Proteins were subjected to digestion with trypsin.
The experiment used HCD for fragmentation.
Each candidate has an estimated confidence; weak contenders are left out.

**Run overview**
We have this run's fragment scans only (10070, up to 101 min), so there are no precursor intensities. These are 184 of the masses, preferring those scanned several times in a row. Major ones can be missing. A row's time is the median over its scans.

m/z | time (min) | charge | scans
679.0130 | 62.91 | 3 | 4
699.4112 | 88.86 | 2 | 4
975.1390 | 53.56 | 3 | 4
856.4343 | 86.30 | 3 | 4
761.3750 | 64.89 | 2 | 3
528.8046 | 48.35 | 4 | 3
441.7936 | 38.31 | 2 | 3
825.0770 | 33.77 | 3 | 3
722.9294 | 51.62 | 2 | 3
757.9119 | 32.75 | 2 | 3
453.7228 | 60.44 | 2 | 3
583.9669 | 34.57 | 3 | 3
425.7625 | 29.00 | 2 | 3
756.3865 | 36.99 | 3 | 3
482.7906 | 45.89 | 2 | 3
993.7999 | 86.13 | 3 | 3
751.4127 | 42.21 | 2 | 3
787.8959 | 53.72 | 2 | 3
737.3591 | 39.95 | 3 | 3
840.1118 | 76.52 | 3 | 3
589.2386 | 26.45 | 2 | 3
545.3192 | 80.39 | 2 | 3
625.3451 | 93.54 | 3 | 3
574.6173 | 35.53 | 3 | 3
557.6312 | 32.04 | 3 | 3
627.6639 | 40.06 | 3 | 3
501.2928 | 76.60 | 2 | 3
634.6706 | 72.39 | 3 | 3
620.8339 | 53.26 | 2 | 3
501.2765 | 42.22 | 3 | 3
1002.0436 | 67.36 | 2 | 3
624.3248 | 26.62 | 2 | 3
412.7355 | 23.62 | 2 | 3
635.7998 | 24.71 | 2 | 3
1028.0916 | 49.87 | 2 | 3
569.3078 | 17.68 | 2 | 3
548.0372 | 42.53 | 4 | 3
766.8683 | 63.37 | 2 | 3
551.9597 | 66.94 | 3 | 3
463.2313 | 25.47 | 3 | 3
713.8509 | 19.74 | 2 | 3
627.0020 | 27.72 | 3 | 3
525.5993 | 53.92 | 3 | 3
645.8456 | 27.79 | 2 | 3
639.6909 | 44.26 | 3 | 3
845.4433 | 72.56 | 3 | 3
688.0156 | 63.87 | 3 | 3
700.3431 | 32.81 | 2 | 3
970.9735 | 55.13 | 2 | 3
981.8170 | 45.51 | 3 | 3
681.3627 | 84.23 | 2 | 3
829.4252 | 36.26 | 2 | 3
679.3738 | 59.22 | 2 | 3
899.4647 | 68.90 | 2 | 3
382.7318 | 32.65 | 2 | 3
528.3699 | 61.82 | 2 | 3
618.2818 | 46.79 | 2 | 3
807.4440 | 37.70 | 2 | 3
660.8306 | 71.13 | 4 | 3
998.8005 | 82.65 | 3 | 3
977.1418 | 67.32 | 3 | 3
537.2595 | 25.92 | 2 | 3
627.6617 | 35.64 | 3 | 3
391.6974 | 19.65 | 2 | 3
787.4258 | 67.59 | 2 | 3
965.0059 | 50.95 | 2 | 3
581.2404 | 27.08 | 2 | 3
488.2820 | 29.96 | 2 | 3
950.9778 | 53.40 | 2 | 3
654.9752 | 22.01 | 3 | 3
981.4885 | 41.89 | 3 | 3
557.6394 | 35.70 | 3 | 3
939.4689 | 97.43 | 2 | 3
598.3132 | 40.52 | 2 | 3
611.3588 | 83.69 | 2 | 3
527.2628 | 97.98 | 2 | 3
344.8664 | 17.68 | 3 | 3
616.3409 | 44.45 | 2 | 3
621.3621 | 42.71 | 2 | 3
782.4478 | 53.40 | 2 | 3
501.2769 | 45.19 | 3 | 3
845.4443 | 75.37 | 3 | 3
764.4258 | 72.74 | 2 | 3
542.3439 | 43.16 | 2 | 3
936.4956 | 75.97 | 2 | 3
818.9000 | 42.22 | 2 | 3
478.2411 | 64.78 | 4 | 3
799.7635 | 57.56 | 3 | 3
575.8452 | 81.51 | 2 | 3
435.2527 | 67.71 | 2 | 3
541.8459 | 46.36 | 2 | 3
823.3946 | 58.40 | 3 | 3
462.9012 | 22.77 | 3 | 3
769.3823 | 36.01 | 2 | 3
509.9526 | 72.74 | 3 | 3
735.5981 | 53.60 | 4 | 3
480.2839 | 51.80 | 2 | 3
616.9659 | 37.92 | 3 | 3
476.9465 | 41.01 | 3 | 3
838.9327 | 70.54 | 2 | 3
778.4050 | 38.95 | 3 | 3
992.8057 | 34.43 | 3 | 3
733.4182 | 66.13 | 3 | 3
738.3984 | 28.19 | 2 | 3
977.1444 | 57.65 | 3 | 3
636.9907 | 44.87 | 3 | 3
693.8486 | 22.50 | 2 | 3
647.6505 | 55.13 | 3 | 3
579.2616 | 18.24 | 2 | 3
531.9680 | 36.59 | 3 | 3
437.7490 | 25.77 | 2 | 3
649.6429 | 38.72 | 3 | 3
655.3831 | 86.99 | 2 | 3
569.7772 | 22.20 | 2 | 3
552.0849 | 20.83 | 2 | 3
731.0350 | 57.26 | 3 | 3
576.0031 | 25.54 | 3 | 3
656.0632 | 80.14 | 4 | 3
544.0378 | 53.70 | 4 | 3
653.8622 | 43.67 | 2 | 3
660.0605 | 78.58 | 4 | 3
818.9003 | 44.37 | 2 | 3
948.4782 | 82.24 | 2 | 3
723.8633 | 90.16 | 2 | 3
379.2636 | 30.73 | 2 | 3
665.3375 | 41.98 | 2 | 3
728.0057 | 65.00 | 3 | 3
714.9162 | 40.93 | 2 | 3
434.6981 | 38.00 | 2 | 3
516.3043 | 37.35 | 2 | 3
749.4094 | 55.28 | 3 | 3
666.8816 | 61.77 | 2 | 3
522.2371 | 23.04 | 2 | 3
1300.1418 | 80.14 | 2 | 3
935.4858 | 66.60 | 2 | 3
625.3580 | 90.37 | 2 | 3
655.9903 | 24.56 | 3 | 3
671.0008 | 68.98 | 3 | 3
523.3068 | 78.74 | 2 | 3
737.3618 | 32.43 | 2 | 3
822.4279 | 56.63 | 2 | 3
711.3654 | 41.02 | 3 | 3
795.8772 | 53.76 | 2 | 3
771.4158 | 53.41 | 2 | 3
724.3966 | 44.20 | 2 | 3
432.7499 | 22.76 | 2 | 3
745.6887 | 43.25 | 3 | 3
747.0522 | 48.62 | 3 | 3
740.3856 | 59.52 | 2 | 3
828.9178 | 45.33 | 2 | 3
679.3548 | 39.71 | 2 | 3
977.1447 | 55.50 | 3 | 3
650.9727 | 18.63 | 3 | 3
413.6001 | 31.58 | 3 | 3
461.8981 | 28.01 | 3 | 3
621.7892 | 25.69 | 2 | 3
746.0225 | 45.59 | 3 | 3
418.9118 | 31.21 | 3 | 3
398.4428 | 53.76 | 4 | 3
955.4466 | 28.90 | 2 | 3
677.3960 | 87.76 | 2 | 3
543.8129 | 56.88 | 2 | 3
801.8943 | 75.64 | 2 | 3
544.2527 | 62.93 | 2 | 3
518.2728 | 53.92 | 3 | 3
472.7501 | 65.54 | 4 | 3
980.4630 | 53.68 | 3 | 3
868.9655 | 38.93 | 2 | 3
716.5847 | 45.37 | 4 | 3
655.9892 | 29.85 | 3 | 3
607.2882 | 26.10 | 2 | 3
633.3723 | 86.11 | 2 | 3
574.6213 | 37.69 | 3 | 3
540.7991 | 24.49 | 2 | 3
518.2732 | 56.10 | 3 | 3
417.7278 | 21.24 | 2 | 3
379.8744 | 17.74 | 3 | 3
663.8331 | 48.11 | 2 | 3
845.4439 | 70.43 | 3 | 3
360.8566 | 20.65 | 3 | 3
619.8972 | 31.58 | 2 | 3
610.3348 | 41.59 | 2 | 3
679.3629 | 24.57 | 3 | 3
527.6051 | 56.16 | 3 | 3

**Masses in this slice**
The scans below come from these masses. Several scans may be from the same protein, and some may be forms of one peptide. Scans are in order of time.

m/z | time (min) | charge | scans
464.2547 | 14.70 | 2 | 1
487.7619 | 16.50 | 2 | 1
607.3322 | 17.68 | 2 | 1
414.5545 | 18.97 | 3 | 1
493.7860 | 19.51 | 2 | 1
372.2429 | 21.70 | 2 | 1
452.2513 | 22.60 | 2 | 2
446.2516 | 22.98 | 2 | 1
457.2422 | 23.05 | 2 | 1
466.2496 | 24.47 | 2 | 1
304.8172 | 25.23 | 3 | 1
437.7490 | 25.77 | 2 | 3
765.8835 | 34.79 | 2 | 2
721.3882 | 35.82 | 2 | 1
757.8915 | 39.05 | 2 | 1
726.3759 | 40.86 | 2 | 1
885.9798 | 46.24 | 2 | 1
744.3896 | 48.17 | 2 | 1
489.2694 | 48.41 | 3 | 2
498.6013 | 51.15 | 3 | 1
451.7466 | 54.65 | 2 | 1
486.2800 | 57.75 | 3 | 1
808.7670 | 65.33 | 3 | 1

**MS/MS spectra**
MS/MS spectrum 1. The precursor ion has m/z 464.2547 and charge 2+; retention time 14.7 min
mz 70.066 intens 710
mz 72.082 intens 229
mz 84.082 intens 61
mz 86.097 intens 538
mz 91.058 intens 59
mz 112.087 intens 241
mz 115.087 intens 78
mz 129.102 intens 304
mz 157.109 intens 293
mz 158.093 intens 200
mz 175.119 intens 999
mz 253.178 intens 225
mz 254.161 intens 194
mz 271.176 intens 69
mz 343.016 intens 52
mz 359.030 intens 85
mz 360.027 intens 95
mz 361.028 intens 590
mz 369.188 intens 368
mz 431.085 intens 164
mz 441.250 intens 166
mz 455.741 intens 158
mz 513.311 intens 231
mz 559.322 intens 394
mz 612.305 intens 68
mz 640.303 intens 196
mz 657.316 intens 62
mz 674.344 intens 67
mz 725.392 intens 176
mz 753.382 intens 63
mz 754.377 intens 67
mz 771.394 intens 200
Best hit: RPDGS[Formyl]VIR
How sure: fairly high, 85%
Other possibilities: anything else [very low, 15%]
Fragment assignments: 70.066 imm(P) | 72.082 imm(V) | 86.097 imm(L/I) | 112.087 imm(R-NH3) | 157.109 y1-H2O | 158.093 y1-NH3 | 175.119 y1 | 254.161 b2 | 271.176 y2-NH3 | 369.188 b3 | 455.741 p-NH3++ | 559.322 y5 | 612.305 a6 | 640.303 b6 | 657.316 y6-NH3 | 674.344 y6 | 725.392 a7 | 753.382 b7 | 754.377 y7-NH3 | 771.394 y7

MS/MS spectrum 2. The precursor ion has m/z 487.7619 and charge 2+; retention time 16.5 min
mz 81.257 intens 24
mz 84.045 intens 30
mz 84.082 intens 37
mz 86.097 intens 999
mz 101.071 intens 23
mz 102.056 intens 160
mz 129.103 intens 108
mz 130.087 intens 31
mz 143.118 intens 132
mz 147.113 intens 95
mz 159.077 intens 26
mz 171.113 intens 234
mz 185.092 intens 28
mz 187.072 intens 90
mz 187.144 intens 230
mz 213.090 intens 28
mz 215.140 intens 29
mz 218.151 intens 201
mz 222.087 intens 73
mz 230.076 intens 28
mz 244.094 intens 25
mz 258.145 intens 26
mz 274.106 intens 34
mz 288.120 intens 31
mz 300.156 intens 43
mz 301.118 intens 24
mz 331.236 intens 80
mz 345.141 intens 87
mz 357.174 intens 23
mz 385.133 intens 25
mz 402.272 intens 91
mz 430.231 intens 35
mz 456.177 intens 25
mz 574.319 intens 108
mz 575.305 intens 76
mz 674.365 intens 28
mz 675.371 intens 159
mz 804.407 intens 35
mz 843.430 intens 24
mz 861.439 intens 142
Best hit: LGETGDALAK
How sure: low, 50%
Other possibilities: LGETGDAIAK [low, 50%]
I/L variants: identical fragment masses.
Fragment assignments for the first candidate: 84.045 imm(E-H2O) | 84.082 imm(K-NH3) | 86.097 imm(L/I) | 102.056 imm(E) | 129.103 y1-H2O | 130.087 y1-NH3 | 143.118 a2 | 147.113 y1 | 159.077 TG internal | 171.113 b2 | 187.072 GE internal | 218.151 y2 | 244.094 GDA internal | 274.106 TGD internal | 288.120 GET internal | 300.156 b3 | 331.236 y3 | 345.141 GETG internal | 402.272 y4 | 574.319 y6 | 675.371 y7 | 804.407 y8 | 843.430 y9-H2O | 861.439 y9

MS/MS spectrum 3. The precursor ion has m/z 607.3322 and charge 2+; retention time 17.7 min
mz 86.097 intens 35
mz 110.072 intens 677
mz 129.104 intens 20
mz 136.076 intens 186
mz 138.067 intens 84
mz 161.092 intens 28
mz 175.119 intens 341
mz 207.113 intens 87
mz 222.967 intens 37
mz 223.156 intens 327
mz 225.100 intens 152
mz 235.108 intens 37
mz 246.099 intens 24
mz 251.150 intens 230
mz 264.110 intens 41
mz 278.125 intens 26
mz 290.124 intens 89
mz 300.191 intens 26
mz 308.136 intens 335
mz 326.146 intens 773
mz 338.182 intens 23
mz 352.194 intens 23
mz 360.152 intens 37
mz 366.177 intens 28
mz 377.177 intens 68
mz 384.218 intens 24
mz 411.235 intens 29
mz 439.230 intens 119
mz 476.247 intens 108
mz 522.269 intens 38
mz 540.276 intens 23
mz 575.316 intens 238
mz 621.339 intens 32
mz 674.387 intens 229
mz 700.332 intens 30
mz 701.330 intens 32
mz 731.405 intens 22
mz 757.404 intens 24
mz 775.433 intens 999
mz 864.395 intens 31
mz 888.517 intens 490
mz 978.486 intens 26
Best hit: TSHITVVVSDR
How sure: high, 99%
Fragment assignments: 86.097 imm(L/I) | 110.072 imm(H) | 161.092 a2 | 175.119 y1 | 223.156 HI-CO internal | 225.100 SH internal | 251.150 HI internal | 300.191 TVV internal | 308.136 b3-H2O | 326.146 b3 | 338.182 SHI internal | 360.152 y3-NH3 | 377.177 y3 | 411.235 a4 | 439.230 b4 | 476.247 y4 | 522.269 b5-H2O | 540.276 b5 | 575.316 y5 | 621.339 b6-H2O | 674.387 y6 | 775.433 y7 | 888.517 y8

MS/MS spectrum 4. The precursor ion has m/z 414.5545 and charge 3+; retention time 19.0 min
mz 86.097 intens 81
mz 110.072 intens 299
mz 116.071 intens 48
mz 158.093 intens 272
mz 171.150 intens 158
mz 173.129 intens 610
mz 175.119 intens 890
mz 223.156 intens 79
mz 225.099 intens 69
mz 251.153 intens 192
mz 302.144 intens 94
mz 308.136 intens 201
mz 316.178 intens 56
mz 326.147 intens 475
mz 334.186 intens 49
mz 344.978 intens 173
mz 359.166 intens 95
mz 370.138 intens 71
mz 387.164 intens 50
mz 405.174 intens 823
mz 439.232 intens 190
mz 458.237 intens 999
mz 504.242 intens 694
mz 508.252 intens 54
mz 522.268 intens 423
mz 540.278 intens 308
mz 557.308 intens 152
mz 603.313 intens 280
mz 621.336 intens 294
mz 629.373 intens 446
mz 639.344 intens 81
Relative to scan 3, the neutral mass is about 27.99 Da heavier. Shared peaks include scan 3's b3, b4, b5 and y1. Moved by the same mass: scan 3's y3 to 405.174, y4 to 504.242, y5 to 603.313.
Best hit: TSHITVVVS[Formyl]DR
How sure: fairly high, 90%
Fragment assignments: 86.097 imm(L/I) | 110.072 imm(H) | 158.093 y1-NH3 | 175.119 y1 | 223.156 HI-CO internal | 225.099 SH internal | 251.153 HI internal | 308.136 b3-H2O | 326.147 b3 | 387.164 y3-H2O | 405.174 y3 | 439.232 b4 | 504.242 y4 | 522.268 b5-H2O | 540.278 b5 | 603.313 y5 | 621.336 b6-H2O | 639.344 b6

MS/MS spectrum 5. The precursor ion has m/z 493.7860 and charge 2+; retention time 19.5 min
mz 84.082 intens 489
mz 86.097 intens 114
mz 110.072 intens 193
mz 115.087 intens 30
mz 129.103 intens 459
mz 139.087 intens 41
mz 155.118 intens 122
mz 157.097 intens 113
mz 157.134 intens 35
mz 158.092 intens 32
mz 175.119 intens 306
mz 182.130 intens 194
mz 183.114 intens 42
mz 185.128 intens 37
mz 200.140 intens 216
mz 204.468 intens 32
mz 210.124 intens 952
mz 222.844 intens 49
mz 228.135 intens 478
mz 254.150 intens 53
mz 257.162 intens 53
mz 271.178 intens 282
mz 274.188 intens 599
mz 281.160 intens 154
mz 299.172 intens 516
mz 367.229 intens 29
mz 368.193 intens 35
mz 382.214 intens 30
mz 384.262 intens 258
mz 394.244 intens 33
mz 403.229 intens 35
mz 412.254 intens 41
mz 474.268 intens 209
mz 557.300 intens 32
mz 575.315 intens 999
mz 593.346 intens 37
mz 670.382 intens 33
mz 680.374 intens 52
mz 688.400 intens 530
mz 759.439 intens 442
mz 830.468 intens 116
Best hit: [Formyl]-KAAITAEVR
How sure: fairly high, 85%
Other possibilities: anything else [very low, 15%]
Fragment assignments: 84.082 imm(K-NH3) | 86.097 imm(L/I) | 129.103 a1 | 157.097 b1 | 157.134 AI-CO internal | 158.092 y1-NH3 | 175.119 y1 | 185.128 AI internal | 200.140 a2 | 210.124 b2-H2O | 228.135 b2 | 257.162 y2-NH3 | 271.178 a3 | 274.188 y2 | 281.160 b3-H2O | 299.172 b3 | 384.262 a4 | 394.244 b4-H2O | 403.229 y3 | 412.254 b4 | 474.268 y4 | 557.300 y5-H2O | 575.315 y5 | 688.400 y6 | 759.439 y7 | 830.468 y8

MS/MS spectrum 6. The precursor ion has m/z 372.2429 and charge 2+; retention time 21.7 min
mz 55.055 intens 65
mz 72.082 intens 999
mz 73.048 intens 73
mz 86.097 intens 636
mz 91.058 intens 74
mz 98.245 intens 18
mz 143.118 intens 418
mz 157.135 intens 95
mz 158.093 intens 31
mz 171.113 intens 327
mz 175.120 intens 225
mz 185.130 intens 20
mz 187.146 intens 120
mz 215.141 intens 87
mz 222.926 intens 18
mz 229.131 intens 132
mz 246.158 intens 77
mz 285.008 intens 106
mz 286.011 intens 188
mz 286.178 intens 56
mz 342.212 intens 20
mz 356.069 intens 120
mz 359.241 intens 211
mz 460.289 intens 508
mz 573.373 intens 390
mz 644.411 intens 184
Best hit: VAITIAR
How sure: high, 99%
Fragment assignments: 72.082 imm(V) | 86.097 imm(L/I) | 143.118 a2 | 157.135 AI-CO internal | 158.093 y1-NH3 | 171.113 b2 | 175.120 y1 | 185.130 AI internal | 187.146 IT-CO internal | 215.141 IT internal | 229.131 y2-NH3 | 246.158 y2 | 286.178 AIT internal | 342.212 y3-NH3 | 359.241 y3 | 460.289 y4 | 573.373 y5 | 644.411 y6

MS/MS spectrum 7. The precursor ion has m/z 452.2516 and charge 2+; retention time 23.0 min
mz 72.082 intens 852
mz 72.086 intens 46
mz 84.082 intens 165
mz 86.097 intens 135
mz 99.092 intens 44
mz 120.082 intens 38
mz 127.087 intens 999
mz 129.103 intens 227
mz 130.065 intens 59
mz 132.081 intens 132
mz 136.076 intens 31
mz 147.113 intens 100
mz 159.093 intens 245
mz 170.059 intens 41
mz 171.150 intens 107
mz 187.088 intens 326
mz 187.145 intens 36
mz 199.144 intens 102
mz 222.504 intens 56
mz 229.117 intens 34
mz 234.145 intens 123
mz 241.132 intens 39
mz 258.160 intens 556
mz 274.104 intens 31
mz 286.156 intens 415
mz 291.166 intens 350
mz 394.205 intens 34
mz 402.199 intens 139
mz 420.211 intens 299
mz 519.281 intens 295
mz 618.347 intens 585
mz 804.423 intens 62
Best hit: VWVVEGSK
How sure: high, 99%
Fragment assignments: 72.082 imm(V) | 84.082 imm(K-NH3) | 129.103 y1-H2O | 147.113 y1 | 159.093 imm(W) | 171.150 VV-CO internal | 199.144 VV internal | 229.117 VE internal | 234.145 y2 | 258.160 a2 | 274.104 EGS internal | 286.156 b2 | 291.166 y3 | 394.205 y7-NH3++ | 402.199 y4-H2O | 420.211 y4 | 519.281 y5 | 618.347 y6 | 804.423 y7

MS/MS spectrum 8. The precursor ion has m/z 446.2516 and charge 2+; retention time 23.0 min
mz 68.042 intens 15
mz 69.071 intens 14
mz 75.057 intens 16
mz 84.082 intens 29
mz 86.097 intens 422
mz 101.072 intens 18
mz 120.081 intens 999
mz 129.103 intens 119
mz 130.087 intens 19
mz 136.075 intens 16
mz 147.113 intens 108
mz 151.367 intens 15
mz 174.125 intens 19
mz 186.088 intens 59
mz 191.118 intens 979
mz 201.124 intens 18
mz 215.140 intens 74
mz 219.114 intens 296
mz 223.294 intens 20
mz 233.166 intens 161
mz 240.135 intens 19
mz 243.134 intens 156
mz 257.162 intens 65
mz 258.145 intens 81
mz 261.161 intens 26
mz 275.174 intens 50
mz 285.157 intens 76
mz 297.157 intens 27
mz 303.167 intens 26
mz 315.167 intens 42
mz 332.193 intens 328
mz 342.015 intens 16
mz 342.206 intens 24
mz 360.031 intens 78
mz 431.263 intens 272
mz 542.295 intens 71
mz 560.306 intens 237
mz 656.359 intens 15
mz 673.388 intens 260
Best hit: AFIEVGQK
How sure: high, 99%
Fragment assignments: 84.082 imm(K-NH3) | 86.097 imm(L/I) | 101.072 imm(Q) | 120.081 imm(F) | 129.103 y1-H2O | 130.087 y1-NH3 | 147.113 y1 | 186.088 GQ internal | 191.118 a2 | 215.140 IE-CO internal | 219.114 b2 | 233.166 FI-CO internal | 243.134 IE internal | 257.162 y2-H2O | 258.145 y2-NH3 | 261.161 FI internal | 275.174 y2 | 285.157 VGQ internal | 315.167 y3-NH3 | 332.193 b3 | 431.263 y4 | 542.295 b5-H2O | 560.306 b5 | 656.359 y6-NH3 | 673.388 y6

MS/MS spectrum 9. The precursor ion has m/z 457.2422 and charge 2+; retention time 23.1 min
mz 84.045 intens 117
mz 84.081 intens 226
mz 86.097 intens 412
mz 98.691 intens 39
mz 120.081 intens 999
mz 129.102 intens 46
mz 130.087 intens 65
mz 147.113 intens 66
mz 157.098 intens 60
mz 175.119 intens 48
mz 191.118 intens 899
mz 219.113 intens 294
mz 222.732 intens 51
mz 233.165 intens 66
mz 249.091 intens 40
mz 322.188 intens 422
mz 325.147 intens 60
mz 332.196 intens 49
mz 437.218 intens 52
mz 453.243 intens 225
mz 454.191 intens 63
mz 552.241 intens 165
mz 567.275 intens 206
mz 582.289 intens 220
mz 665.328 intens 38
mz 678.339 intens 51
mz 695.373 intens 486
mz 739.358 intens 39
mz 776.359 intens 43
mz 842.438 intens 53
Compared with scan 8, the neutral mass is about 21.98 Da heavier. Shared peaks include that scan's b2, b3 and y1. Shifted by that mass: that scan's b5 to 582.289, y6 to 695.373.
Best hit: AFIEVGQK + a sodium ion in place of a proton (+21.982 Da) (site open)
How sure: fairly high, 90%
Fragment assignments: 84.045 imm(Q-NH3) | 84.081 imm(K-NH3) | 86.097 imm(L/I) | 120.081 imm(F) | 129.102 y1-H2O | 130.087 y1-NH3 | 147.113 y1 | 157.098 VG internal | 191.118 a2 | 219.113 b2 | 332.196 b3 | 582.289 b5 | 678.339 y6-NH3 | 695.373 y6 | 842.438 y7

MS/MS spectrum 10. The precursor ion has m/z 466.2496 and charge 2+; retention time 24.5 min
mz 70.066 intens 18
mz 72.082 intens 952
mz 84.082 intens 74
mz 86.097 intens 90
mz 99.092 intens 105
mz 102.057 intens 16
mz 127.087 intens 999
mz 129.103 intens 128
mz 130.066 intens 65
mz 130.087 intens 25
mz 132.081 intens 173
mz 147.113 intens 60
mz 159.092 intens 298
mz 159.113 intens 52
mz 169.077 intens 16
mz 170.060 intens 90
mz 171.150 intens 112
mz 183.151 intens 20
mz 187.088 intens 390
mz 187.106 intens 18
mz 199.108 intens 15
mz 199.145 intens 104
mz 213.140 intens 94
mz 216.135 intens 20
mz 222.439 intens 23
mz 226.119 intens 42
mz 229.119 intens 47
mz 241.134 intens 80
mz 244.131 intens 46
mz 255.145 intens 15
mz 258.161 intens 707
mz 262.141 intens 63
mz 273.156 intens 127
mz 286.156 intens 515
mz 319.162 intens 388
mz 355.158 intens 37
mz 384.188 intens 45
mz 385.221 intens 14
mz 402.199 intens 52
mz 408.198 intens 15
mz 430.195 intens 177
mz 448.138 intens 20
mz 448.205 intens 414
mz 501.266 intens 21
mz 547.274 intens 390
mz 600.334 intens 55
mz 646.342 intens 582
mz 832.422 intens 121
Against scan 7, this peptide measures about 28.00 Da heavier. The peaks in common include scan 7's b2 and y1. Shifted by that mass: that scan's y2 to 262.141, y3 to 319.162, y4 to 448.205, y5 to 547.274, y6 to 646.342.
Best hit: VWVVEGS[Formyl]K
How sure: fairly high, 90%
Fragment assignments: 72.082 imm(V) | 84.082 imm(K-NH3) | 102.057 imm(E) | 129.103 y1-H2O | 130.087 y1-NH3 | 147.113 y1 | 159.092 imm(W) | 171.150 VV-CO internal | 199.145 VV internal | 229.119 VE internal | 244.131 y2-H2O | 258.161 a2 | 262.141 y2 | 286.156 b2 | 319.162 y3 | 385.221 b3 | 408.198 y7-NH3++ | 430.195 y4-H2O | 448.205 y4 | 547.274 y5 | 646.342 y6 | 832.422 y7

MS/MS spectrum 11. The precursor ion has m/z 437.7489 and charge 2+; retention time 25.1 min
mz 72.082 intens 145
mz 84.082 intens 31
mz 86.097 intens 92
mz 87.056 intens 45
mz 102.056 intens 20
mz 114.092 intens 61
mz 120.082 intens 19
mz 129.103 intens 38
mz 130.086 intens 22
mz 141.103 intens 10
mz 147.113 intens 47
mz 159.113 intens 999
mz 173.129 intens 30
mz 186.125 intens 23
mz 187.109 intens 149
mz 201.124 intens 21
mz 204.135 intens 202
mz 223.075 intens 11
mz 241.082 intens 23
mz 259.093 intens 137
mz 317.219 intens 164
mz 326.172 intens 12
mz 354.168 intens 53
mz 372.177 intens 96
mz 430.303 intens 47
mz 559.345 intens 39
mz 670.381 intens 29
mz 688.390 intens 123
Best hit: SVEEILGK
How sure: high, 99%
Fragment assignments: 72.082 imm(V) | 84.082 imm(K-NH3) | 86.097 imm(L/I) | 102.056 imm(E) | 129.103 y1-H2O | 130.086 y1-NH3 | 147.113 y1 | 159.113 a2 | 186.125 y2-H2O | 187.109 b2 | 204.135 y2 | 241.082 EE-H2O internal | 259.093 EE internal | 317.219 y3 | 354.168 EEI-H2O internal | 372.177 EEI internal | 430.303 y4 | 559.345 y5 | 670.381 y6-H2O | 688.390 y6

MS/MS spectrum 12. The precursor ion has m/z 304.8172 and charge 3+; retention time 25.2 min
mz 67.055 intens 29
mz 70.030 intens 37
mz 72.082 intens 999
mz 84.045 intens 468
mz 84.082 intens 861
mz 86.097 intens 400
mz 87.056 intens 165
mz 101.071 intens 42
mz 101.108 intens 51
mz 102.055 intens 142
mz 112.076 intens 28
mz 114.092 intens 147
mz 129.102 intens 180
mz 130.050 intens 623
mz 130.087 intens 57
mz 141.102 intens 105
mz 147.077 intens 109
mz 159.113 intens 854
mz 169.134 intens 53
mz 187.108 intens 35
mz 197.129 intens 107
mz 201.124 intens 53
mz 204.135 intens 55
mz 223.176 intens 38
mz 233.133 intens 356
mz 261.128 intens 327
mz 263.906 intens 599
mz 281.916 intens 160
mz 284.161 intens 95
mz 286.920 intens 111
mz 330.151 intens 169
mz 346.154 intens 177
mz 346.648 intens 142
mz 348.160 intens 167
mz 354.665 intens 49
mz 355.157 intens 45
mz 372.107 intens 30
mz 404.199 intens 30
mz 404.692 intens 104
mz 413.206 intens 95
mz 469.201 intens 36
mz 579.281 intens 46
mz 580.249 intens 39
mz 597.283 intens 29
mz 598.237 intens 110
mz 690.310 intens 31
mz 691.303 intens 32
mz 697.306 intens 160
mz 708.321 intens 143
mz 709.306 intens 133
Best hit: SVEEILGK + a calcium ion in place of two protons (+37.947 Da) (site open)
How sure: fairly high, 90%
Fragment assignments: 72.082 imm(V) | 84.045 imm(E-H2O) | 84.082 imm(K-NH3) | 86.097 imm(L/I) | 101.108 imm(K) | 102.055 imm(E) | 129.102 y1-H2O | 130.087 y1-NH3 | 159.113 y3++ | 187.108 b2 | 204.135 y2 | 354.665 y6-H2O++ | 355.157 y6-NH3++ | 404.199 y7-H2O++ | 404.692 y7-NH3++ | 413.206 y7++ | 579.281 y5-H2O | 691.303 b6-H2O | 708.321 y6-H2O | 709.306 b6

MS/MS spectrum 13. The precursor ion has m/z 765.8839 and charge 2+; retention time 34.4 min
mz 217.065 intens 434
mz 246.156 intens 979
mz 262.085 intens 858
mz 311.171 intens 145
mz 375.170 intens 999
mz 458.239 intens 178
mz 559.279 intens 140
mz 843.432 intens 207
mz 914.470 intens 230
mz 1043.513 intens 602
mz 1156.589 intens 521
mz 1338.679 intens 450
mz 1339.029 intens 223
Best hit: M[Oxidation]NIIEANVATPDAR
How sure: high, 99%
Fragment assignments: 246.156 y2 | 262.085 b2 | 311.171 b3-CH4SO | 375.170 b3 | 458.239 y4 | 559.279 y5 | 843.432 y8 | 914.470 y9 | 1043.513 y10 | 1156.589 y11

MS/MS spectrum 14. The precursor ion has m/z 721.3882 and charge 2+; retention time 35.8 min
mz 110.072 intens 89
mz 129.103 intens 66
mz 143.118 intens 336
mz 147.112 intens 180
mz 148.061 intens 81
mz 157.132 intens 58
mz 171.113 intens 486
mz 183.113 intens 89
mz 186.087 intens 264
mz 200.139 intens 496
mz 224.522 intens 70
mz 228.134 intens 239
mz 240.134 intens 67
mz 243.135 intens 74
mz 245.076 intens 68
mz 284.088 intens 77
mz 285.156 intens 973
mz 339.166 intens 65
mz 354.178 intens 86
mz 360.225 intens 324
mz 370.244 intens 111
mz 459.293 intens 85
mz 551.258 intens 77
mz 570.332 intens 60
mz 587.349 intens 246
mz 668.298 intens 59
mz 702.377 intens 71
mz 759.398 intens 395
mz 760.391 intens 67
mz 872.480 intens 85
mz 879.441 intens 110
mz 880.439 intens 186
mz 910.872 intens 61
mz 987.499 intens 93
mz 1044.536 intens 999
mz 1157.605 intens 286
Best hit: VANLGS[Formyl]LGDQVNVK
How sure: fairly high, 90%
Fragment assignments: 129.103 y1-H2O | 143.118 a2 | 147.112 y1 | 171.113 b2 | 186.087 AN internal | 200.139 NL-CO internal | 228.134 NL internal | 285.156 b3 | 360.225 y3 | 459.293 y4 | 570.332 y5-NH3 | 587.349 y5 | 702.377 y6 | 759.398 y7 | 872.480 y8 | 987.499 y9 | 1044.536 y10 | 1157.605 y11

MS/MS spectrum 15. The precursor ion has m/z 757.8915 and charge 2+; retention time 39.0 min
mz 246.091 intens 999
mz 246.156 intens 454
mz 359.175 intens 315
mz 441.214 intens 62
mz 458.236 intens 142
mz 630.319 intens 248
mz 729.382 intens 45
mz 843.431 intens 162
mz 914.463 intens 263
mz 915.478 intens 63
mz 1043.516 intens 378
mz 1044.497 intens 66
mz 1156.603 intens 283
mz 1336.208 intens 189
Against scan 13, this peptide measures about 15.98 Da lighter. The peaks in common include that scan's y2, y4, y8, y9, y10 and y11.
Best hit: MNIIEANVATPDAR
How sure: fairly high, 90%
Fragment assignments: 246.091 b2 | 246.156 y2 | 359.175 b3 | 441.214 y4-NH3 | 458.236 y4 | 630.319 y6 | 729.382 y7 | 843.431 y8 | 914.463 y9 | 1043.516 y10 | 1156.603 y11

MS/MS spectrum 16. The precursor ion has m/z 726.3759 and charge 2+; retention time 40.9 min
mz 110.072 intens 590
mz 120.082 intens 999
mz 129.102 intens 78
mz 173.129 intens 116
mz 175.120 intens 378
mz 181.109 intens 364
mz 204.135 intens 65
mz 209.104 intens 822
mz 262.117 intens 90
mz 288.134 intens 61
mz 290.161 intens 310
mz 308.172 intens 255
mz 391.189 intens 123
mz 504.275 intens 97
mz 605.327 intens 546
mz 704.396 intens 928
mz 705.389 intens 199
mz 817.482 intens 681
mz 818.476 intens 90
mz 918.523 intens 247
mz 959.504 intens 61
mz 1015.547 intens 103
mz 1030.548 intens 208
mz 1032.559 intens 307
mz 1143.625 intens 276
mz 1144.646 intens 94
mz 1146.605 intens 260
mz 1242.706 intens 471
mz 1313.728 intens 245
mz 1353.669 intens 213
Best hit: ASFNNTIVTITDR
How sure: high, 99%
Fragment assignments: 120.082 imm(F) | 175.120 y1 | 262.117 FN internal | 288.134 b3-H2O | 391.189 y3 | 504.275 y4 | 605.327 y5 | 704.396 y6 | 817.482 y7 | 918.523 y8 | 1015.547 y9-NH3 | 1032.559 y9 | 1146.605 y10

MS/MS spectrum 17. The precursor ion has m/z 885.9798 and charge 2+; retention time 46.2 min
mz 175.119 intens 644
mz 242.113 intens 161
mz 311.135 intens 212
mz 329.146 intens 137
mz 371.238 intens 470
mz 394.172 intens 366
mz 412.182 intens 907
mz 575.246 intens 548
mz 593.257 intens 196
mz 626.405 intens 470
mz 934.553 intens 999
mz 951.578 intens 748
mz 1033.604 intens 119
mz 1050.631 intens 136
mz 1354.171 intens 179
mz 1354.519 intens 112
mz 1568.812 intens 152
Best hit: [Formyl]-VGGSTYQVPVEVRPVR
How sure: fairly high, 90%
Fragment assignments: 175.119 y1 | 242.113 b3 | 311.135 b4-H2O | 329.146 b4 | 371.238 y3 | 412.182 b5-H2O | 575.246 b6-H2O | 593.257 b6 | 626.405 y5 | 934.553 y8-NH3 | 951.578 y8 | 1033.604 y9-NH3 | 1050.631 y9

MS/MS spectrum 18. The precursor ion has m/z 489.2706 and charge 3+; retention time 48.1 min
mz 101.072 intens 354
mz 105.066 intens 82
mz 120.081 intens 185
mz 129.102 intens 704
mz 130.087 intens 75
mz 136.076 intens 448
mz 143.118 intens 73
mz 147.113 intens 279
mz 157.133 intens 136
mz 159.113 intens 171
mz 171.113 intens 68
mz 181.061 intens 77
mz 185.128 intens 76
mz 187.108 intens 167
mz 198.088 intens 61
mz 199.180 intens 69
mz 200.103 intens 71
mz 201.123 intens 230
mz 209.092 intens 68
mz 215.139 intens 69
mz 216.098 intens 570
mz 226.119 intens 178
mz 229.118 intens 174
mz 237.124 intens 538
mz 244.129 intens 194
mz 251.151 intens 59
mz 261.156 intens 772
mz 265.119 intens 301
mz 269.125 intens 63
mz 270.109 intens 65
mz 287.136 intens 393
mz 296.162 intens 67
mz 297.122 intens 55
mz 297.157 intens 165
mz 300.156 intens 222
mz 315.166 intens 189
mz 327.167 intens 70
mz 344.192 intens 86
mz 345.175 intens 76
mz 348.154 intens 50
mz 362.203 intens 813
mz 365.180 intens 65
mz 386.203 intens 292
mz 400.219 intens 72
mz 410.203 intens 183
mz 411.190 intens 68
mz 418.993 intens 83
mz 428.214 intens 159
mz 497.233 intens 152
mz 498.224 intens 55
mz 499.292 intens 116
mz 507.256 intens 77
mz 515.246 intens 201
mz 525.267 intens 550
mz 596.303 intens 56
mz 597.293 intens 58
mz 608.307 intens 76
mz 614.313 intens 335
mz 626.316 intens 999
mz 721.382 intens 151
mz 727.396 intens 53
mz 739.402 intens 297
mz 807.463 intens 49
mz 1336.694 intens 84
Best hit: VSQALDILTYTNK
How sure: high, 99%
Fragment assignments: 101.072 imm(Q) | 129.102 y1-H2O | 130.087 y1-NH3 | 136.076 imm(Y) | 147.113 y1 | 157.133 AL-CO internal | 159.113 a2 | 185.128 AL internal | 187.108 b2 | 198.088 SQ-H2O internal | 200.103 QA internal | 201.123 LD-CO internal | 215.139 LT internal | 216.098 SQ internal | 229.118 LD internal | 237.124 TY-CO internal | 244.129 y2-NH3 | 261.156 y2 | 265.119 TY internal | 269.125 SQA-H2O internal | 287.136 SQA internal | 297.157 b3-H2O | 300.156 ALD internal | 315.166 b3 | 344.192 y3-H2O | 345.175 y3-NH3 | 362.203 y3 | 386.203 b4 | 400.219 SQAL internal | 428.214 QALD internal | 499.292 b5 | 507.256 y4-H2O | 525.267 y4 | 596.303 b6-H2O | 597.293 b6-NH3 | 608.307 y5-H2O | 614.313 b6 | 626.316 y5 | 721.382 y6-H2O | 727.396 b7 | 739.402 y6

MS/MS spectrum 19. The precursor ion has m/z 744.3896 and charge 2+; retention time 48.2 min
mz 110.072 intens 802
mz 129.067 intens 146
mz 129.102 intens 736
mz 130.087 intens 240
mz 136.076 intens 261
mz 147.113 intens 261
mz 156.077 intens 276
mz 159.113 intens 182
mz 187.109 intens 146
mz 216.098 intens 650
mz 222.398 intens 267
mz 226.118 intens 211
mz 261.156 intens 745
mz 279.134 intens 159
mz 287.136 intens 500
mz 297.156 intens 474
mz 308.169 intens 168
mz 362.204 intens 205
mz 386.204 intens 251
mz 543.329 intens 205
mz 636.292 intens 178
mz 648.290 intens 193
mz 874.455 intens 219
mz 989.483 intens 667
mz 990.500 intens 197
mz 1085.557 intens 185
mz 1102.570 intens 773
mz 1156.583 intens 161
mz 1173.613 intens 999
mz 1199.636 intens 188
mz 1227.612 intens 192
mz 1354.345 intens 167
Against scan 18, this peptide measures about 21.97 Da heavier. The peaks in common include scan 18's b2, b4, y1, y2 and y3. Moved by the same mass: scan 18's b6 to 636.292.
Best hit: VSQALDILTYTNK plus a sodium ion in place of a proton (+21.982 Da), site not determined
How sure: fairly high, 90%
Fragment assignments: 129.102 y1-H2O | 130.087 y1-NH3 | 136.076 imm(Y) | 147.113 y1 | 159.113 a2 | 187.109 b2 | 216.098 SQ internal | 261.156 y2 | 287.136 SQA internal | 297.156 b3-H2O | 362.204 y3 | 386.204 b4 | 636.292 b6 | 989.483 y8 | 1085.557 y9-NH3 | 1102.570 y9 | 1156.583 y10-NH3 | 1173.613 y10 | 1199.636 a11 | 1227.612 b11

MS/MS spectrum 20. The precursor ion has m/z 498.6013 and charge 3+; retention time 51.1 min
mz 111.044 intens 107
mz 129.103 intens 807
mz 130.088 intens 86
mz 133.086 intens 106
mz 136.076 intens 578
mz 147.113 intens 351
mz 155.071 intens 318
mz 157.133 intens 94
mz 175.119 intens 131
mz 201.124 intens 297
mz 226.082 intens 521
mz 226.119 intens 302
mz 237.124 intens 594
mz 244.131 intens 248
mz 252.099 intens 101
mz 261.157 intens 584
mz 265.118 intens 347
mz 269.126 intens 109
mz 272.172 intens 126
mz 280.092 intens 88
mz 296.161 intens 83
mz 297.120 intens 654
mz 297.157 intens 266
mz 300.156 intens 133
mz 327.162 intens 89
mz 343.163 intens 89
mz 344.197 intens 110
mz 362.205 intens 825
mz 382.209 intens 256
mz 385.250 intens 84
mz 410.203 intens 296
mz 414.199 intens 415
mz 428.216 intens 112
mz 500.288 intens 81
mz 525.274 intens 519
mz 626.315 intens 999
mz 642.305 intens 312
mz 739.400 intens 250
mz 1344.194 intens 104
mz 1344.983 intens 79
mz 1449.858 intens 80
Relative to scan 18, this peptide measures about 27.99 Da heavier. The peaks in common include scan 18's y1, y2, y3, y4, y5 and y6. Shifted by that mass: that scan's b3 to 343.163, b4 to 414.199, b6 to 642.305.
Best hit: [Formyl]-VSQALDILTYTNK
How sure: medium, 70%
Other possibilities: VS[Formyl]QALDILTYTNK [very low, 15%]; anything else [very low, 15%]
Localization is not certain.
Fragment assignments for the first candidate: 129.103 y1-H2O | 130.088 y1-NH3 | 136.076 imm(Y) | 147.113 y1 | 237.124 TY-CO internal | 244.131 y2-NH3 | 261.157 y2 | 265.118 TY internal | 300.156 ALD internal | 343.163 b3 | 344.197 y3-H2O | 362.205 y3 | 414.199 b4 | 428.216 QALD internal | 525.274 y4 | 626.315 y5 | 642.305 b6 | 739.400 y6

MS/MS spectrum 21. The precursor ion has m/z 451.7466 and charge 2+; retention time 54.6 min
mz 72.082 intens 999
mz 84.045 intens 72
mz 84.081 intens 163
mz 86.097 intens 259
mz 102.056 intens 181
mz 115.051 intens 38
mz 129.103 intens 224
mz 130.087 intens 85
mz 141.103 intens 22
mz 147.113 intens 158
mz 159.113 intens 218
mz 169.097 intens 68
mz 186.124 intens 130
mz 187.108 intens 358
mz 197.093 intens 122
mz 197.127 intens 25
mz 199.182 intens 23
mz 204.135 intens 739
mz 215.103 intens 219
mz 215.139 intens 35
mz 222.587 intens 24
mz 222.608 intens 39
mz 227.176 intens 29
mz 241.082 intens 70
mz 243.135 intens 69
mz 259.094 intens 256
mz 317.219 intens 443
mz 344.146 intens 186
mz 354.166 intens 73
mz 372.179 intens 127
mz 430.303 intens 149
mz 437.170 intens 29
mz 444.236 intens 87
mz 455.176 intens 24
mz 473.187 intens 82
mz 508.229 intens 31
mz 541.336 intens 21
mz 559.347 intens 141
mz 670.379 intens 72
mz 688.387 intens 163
Compared with scan 11, this peptide measures about 28.00 Da heavier. Shared peaks include scan 11's y1, y2, y3, y4, y5 and y6. Moved by the same mass: scan 11's b2 to 215.103.
Best hit: [Formyl]-SVEEILGK
How sure: fairly high, 85%
Other possibilities: anything else [very low, 15%]
Fragment assignments: 72.082 imm(V) | 84.045 imm(E-H2O) | 84.081 imm(K-NH3) | 86.097 imm(L/I) | 102.056 imm(E) | 129.103 y1-H2O | 130.087 y1-NH3 | 147.113 y1 | 186.124 y2-H2O | 187.108 a2 | 197.093 b2-H2O | 199.182 IL-CO internal | 204.135 y2 | 215.103 b2 | 215.139 EI-CO internal | 227.176 IL internal | 241.082 EE-H2O internal | 243.135 EI internal | 259.094 EE internal | 317.219 y3 | 344.146 b3 | 354.166 EEI-H2O internal | 372.179 EEI internal | 430.303 y4 | 455.176 b4-H2O | 473.187 b4 | 541.336 y5-H2O | 559.347 y5 | 670.379 y6-H2O | 688.387 y6

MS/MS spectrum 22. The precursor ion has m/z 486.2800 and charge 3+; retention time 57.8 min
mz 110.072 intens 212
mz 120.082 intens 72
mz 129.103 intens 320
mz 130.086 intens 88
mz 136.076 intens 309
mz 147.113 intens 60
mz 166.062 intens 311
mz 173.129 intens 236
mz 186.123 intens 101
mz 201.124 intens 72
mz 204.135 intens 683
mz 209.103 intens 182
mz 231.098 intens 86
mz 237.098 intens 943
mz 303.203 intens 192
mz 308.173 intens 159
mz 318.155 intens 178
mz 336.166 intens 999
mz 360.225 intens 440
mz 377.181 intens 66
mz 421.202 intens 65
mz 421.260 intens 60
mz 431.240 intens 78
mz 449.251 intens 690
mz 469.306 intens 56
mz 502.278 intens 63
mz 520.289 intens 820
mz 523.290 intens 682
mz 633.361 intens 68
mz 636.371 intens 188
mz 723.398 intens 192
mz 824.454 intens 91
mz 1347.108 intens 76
Best hit: [Formyl]-HAVIALTSIYGVGK
How sure: fairly high, 90%
Fragment assignments: 110.072 imm(H) | 129.103 y1-H2O | 130.086 y1-NH3 | 136.076 imm(Y) | 147.113 y1 | 166.062 b1 | 173.129 SI-CO internal | 186.123 y2-H2O | 201.124 SI internal | 204.135 y2 | 209.103 a2 | 237.098 b2 | 303.203 y3 | 308.173 a3 | 318.155 b3-H2O | 336.166 b3 | 360.225 y4 | 377.181 YGVG internal | 431.240 b4-H2O | 449.251 b4 | 502.278 b5-H2O | 520.289 b5 | 523.290 y5 | 636.371 y6 | 723.398 y7 | 824.454 y8

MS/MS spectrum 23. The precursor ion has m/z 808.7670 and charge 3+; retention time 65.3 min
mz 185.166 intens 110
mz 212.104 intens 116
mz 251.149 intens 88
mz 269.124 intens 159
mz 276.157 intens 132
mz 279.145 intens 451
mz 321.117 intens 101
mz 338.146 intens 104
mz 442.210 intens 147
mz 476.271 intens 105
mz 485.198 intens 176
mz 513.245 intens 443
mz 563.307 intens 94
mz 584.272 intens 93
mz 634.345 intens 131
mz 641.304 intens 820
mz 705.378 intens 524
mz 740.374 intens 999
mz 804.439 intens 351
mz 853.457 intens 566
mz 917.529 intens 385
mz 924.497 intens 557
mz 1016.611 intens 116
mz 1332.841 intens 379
Best hit: [Formyl]-HIYAQVIAPNGSEVLVAASTVEK
How sure: fairly high, 85%
Other possibilities: anything else [very low, 15%]
Fragment assignments: 212.104 PN internal | 251.149 a2 | 269.124 PNG internal | 276.157 y2 | 279.145 b2 | 442.210 b3 | 476.271 y4 | 485.198 PNGSE internal | 513.245 b4 | 563.307 y5 | 634.345 y6 | 641.304 b5 | 705.378 y7 | 740.374 b6 | 804.439 y8 | 853.457 b7 | 917.529 y9 | 924.497 b8 | 1016.611 y10

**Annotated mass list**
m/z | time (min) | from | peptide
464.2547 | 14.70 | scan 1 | RPDGS[Formyl]VIR
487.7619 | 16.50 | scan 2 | LGETGDALAK (I or L uncertain)
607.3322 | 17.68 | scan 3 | TSHITVVVSDR
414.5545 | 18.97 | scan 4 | TSHITVVVS[Formyl]DR
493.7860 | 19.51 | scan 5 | [Formyl]-KAAITAEVR
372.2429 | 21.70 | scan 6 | VAITIAR
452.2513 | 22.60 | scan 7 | VWVVEGSK
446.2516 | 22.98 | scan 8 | AFIEVGQK
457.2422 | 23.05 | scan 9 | AFIEVGQK and a sodium ion in place of a proton (+21.982 Da), position not fixed by the fragments
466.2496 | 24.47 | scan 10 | VWVVEGS[Formyl]K
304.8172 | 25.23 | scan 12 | SVEEILGK + a calcium ion in place of two protons (+37.947 Da) (site open)
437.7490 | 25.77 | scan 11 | SVEEILGK
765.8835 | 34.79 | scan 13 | M[Oxidation]NIIEANVATPDAR
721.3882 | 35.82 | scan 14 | VANLGS[Formyl]LGDQVNVK
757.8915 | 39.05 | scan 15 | MNIIEANVATPDAR
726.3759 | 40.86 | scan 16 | ASFNNTIVTITDR
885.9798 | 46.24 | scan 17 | [Formyl]-VGGSTYQVPVEVRPVR
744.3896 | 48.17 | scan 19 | VSQALDILTYTNK and a sodium ion in place of a proton (+21.982 Da), position not fixed by the fragments
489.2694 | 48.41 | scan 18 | VSQALDILTYTNK
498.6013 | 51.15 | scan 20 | [Formyl]-VSQALDILTYTNK (site uncertain)
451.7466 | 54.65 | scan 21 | [Formyl]-SVEEILGK
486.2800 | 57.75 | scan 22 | [Formyl]-HAVIALTSIYGVGK
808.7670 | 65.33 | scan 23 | [Formyl]-HIYAQVIAPNGSEVLVAASTVEK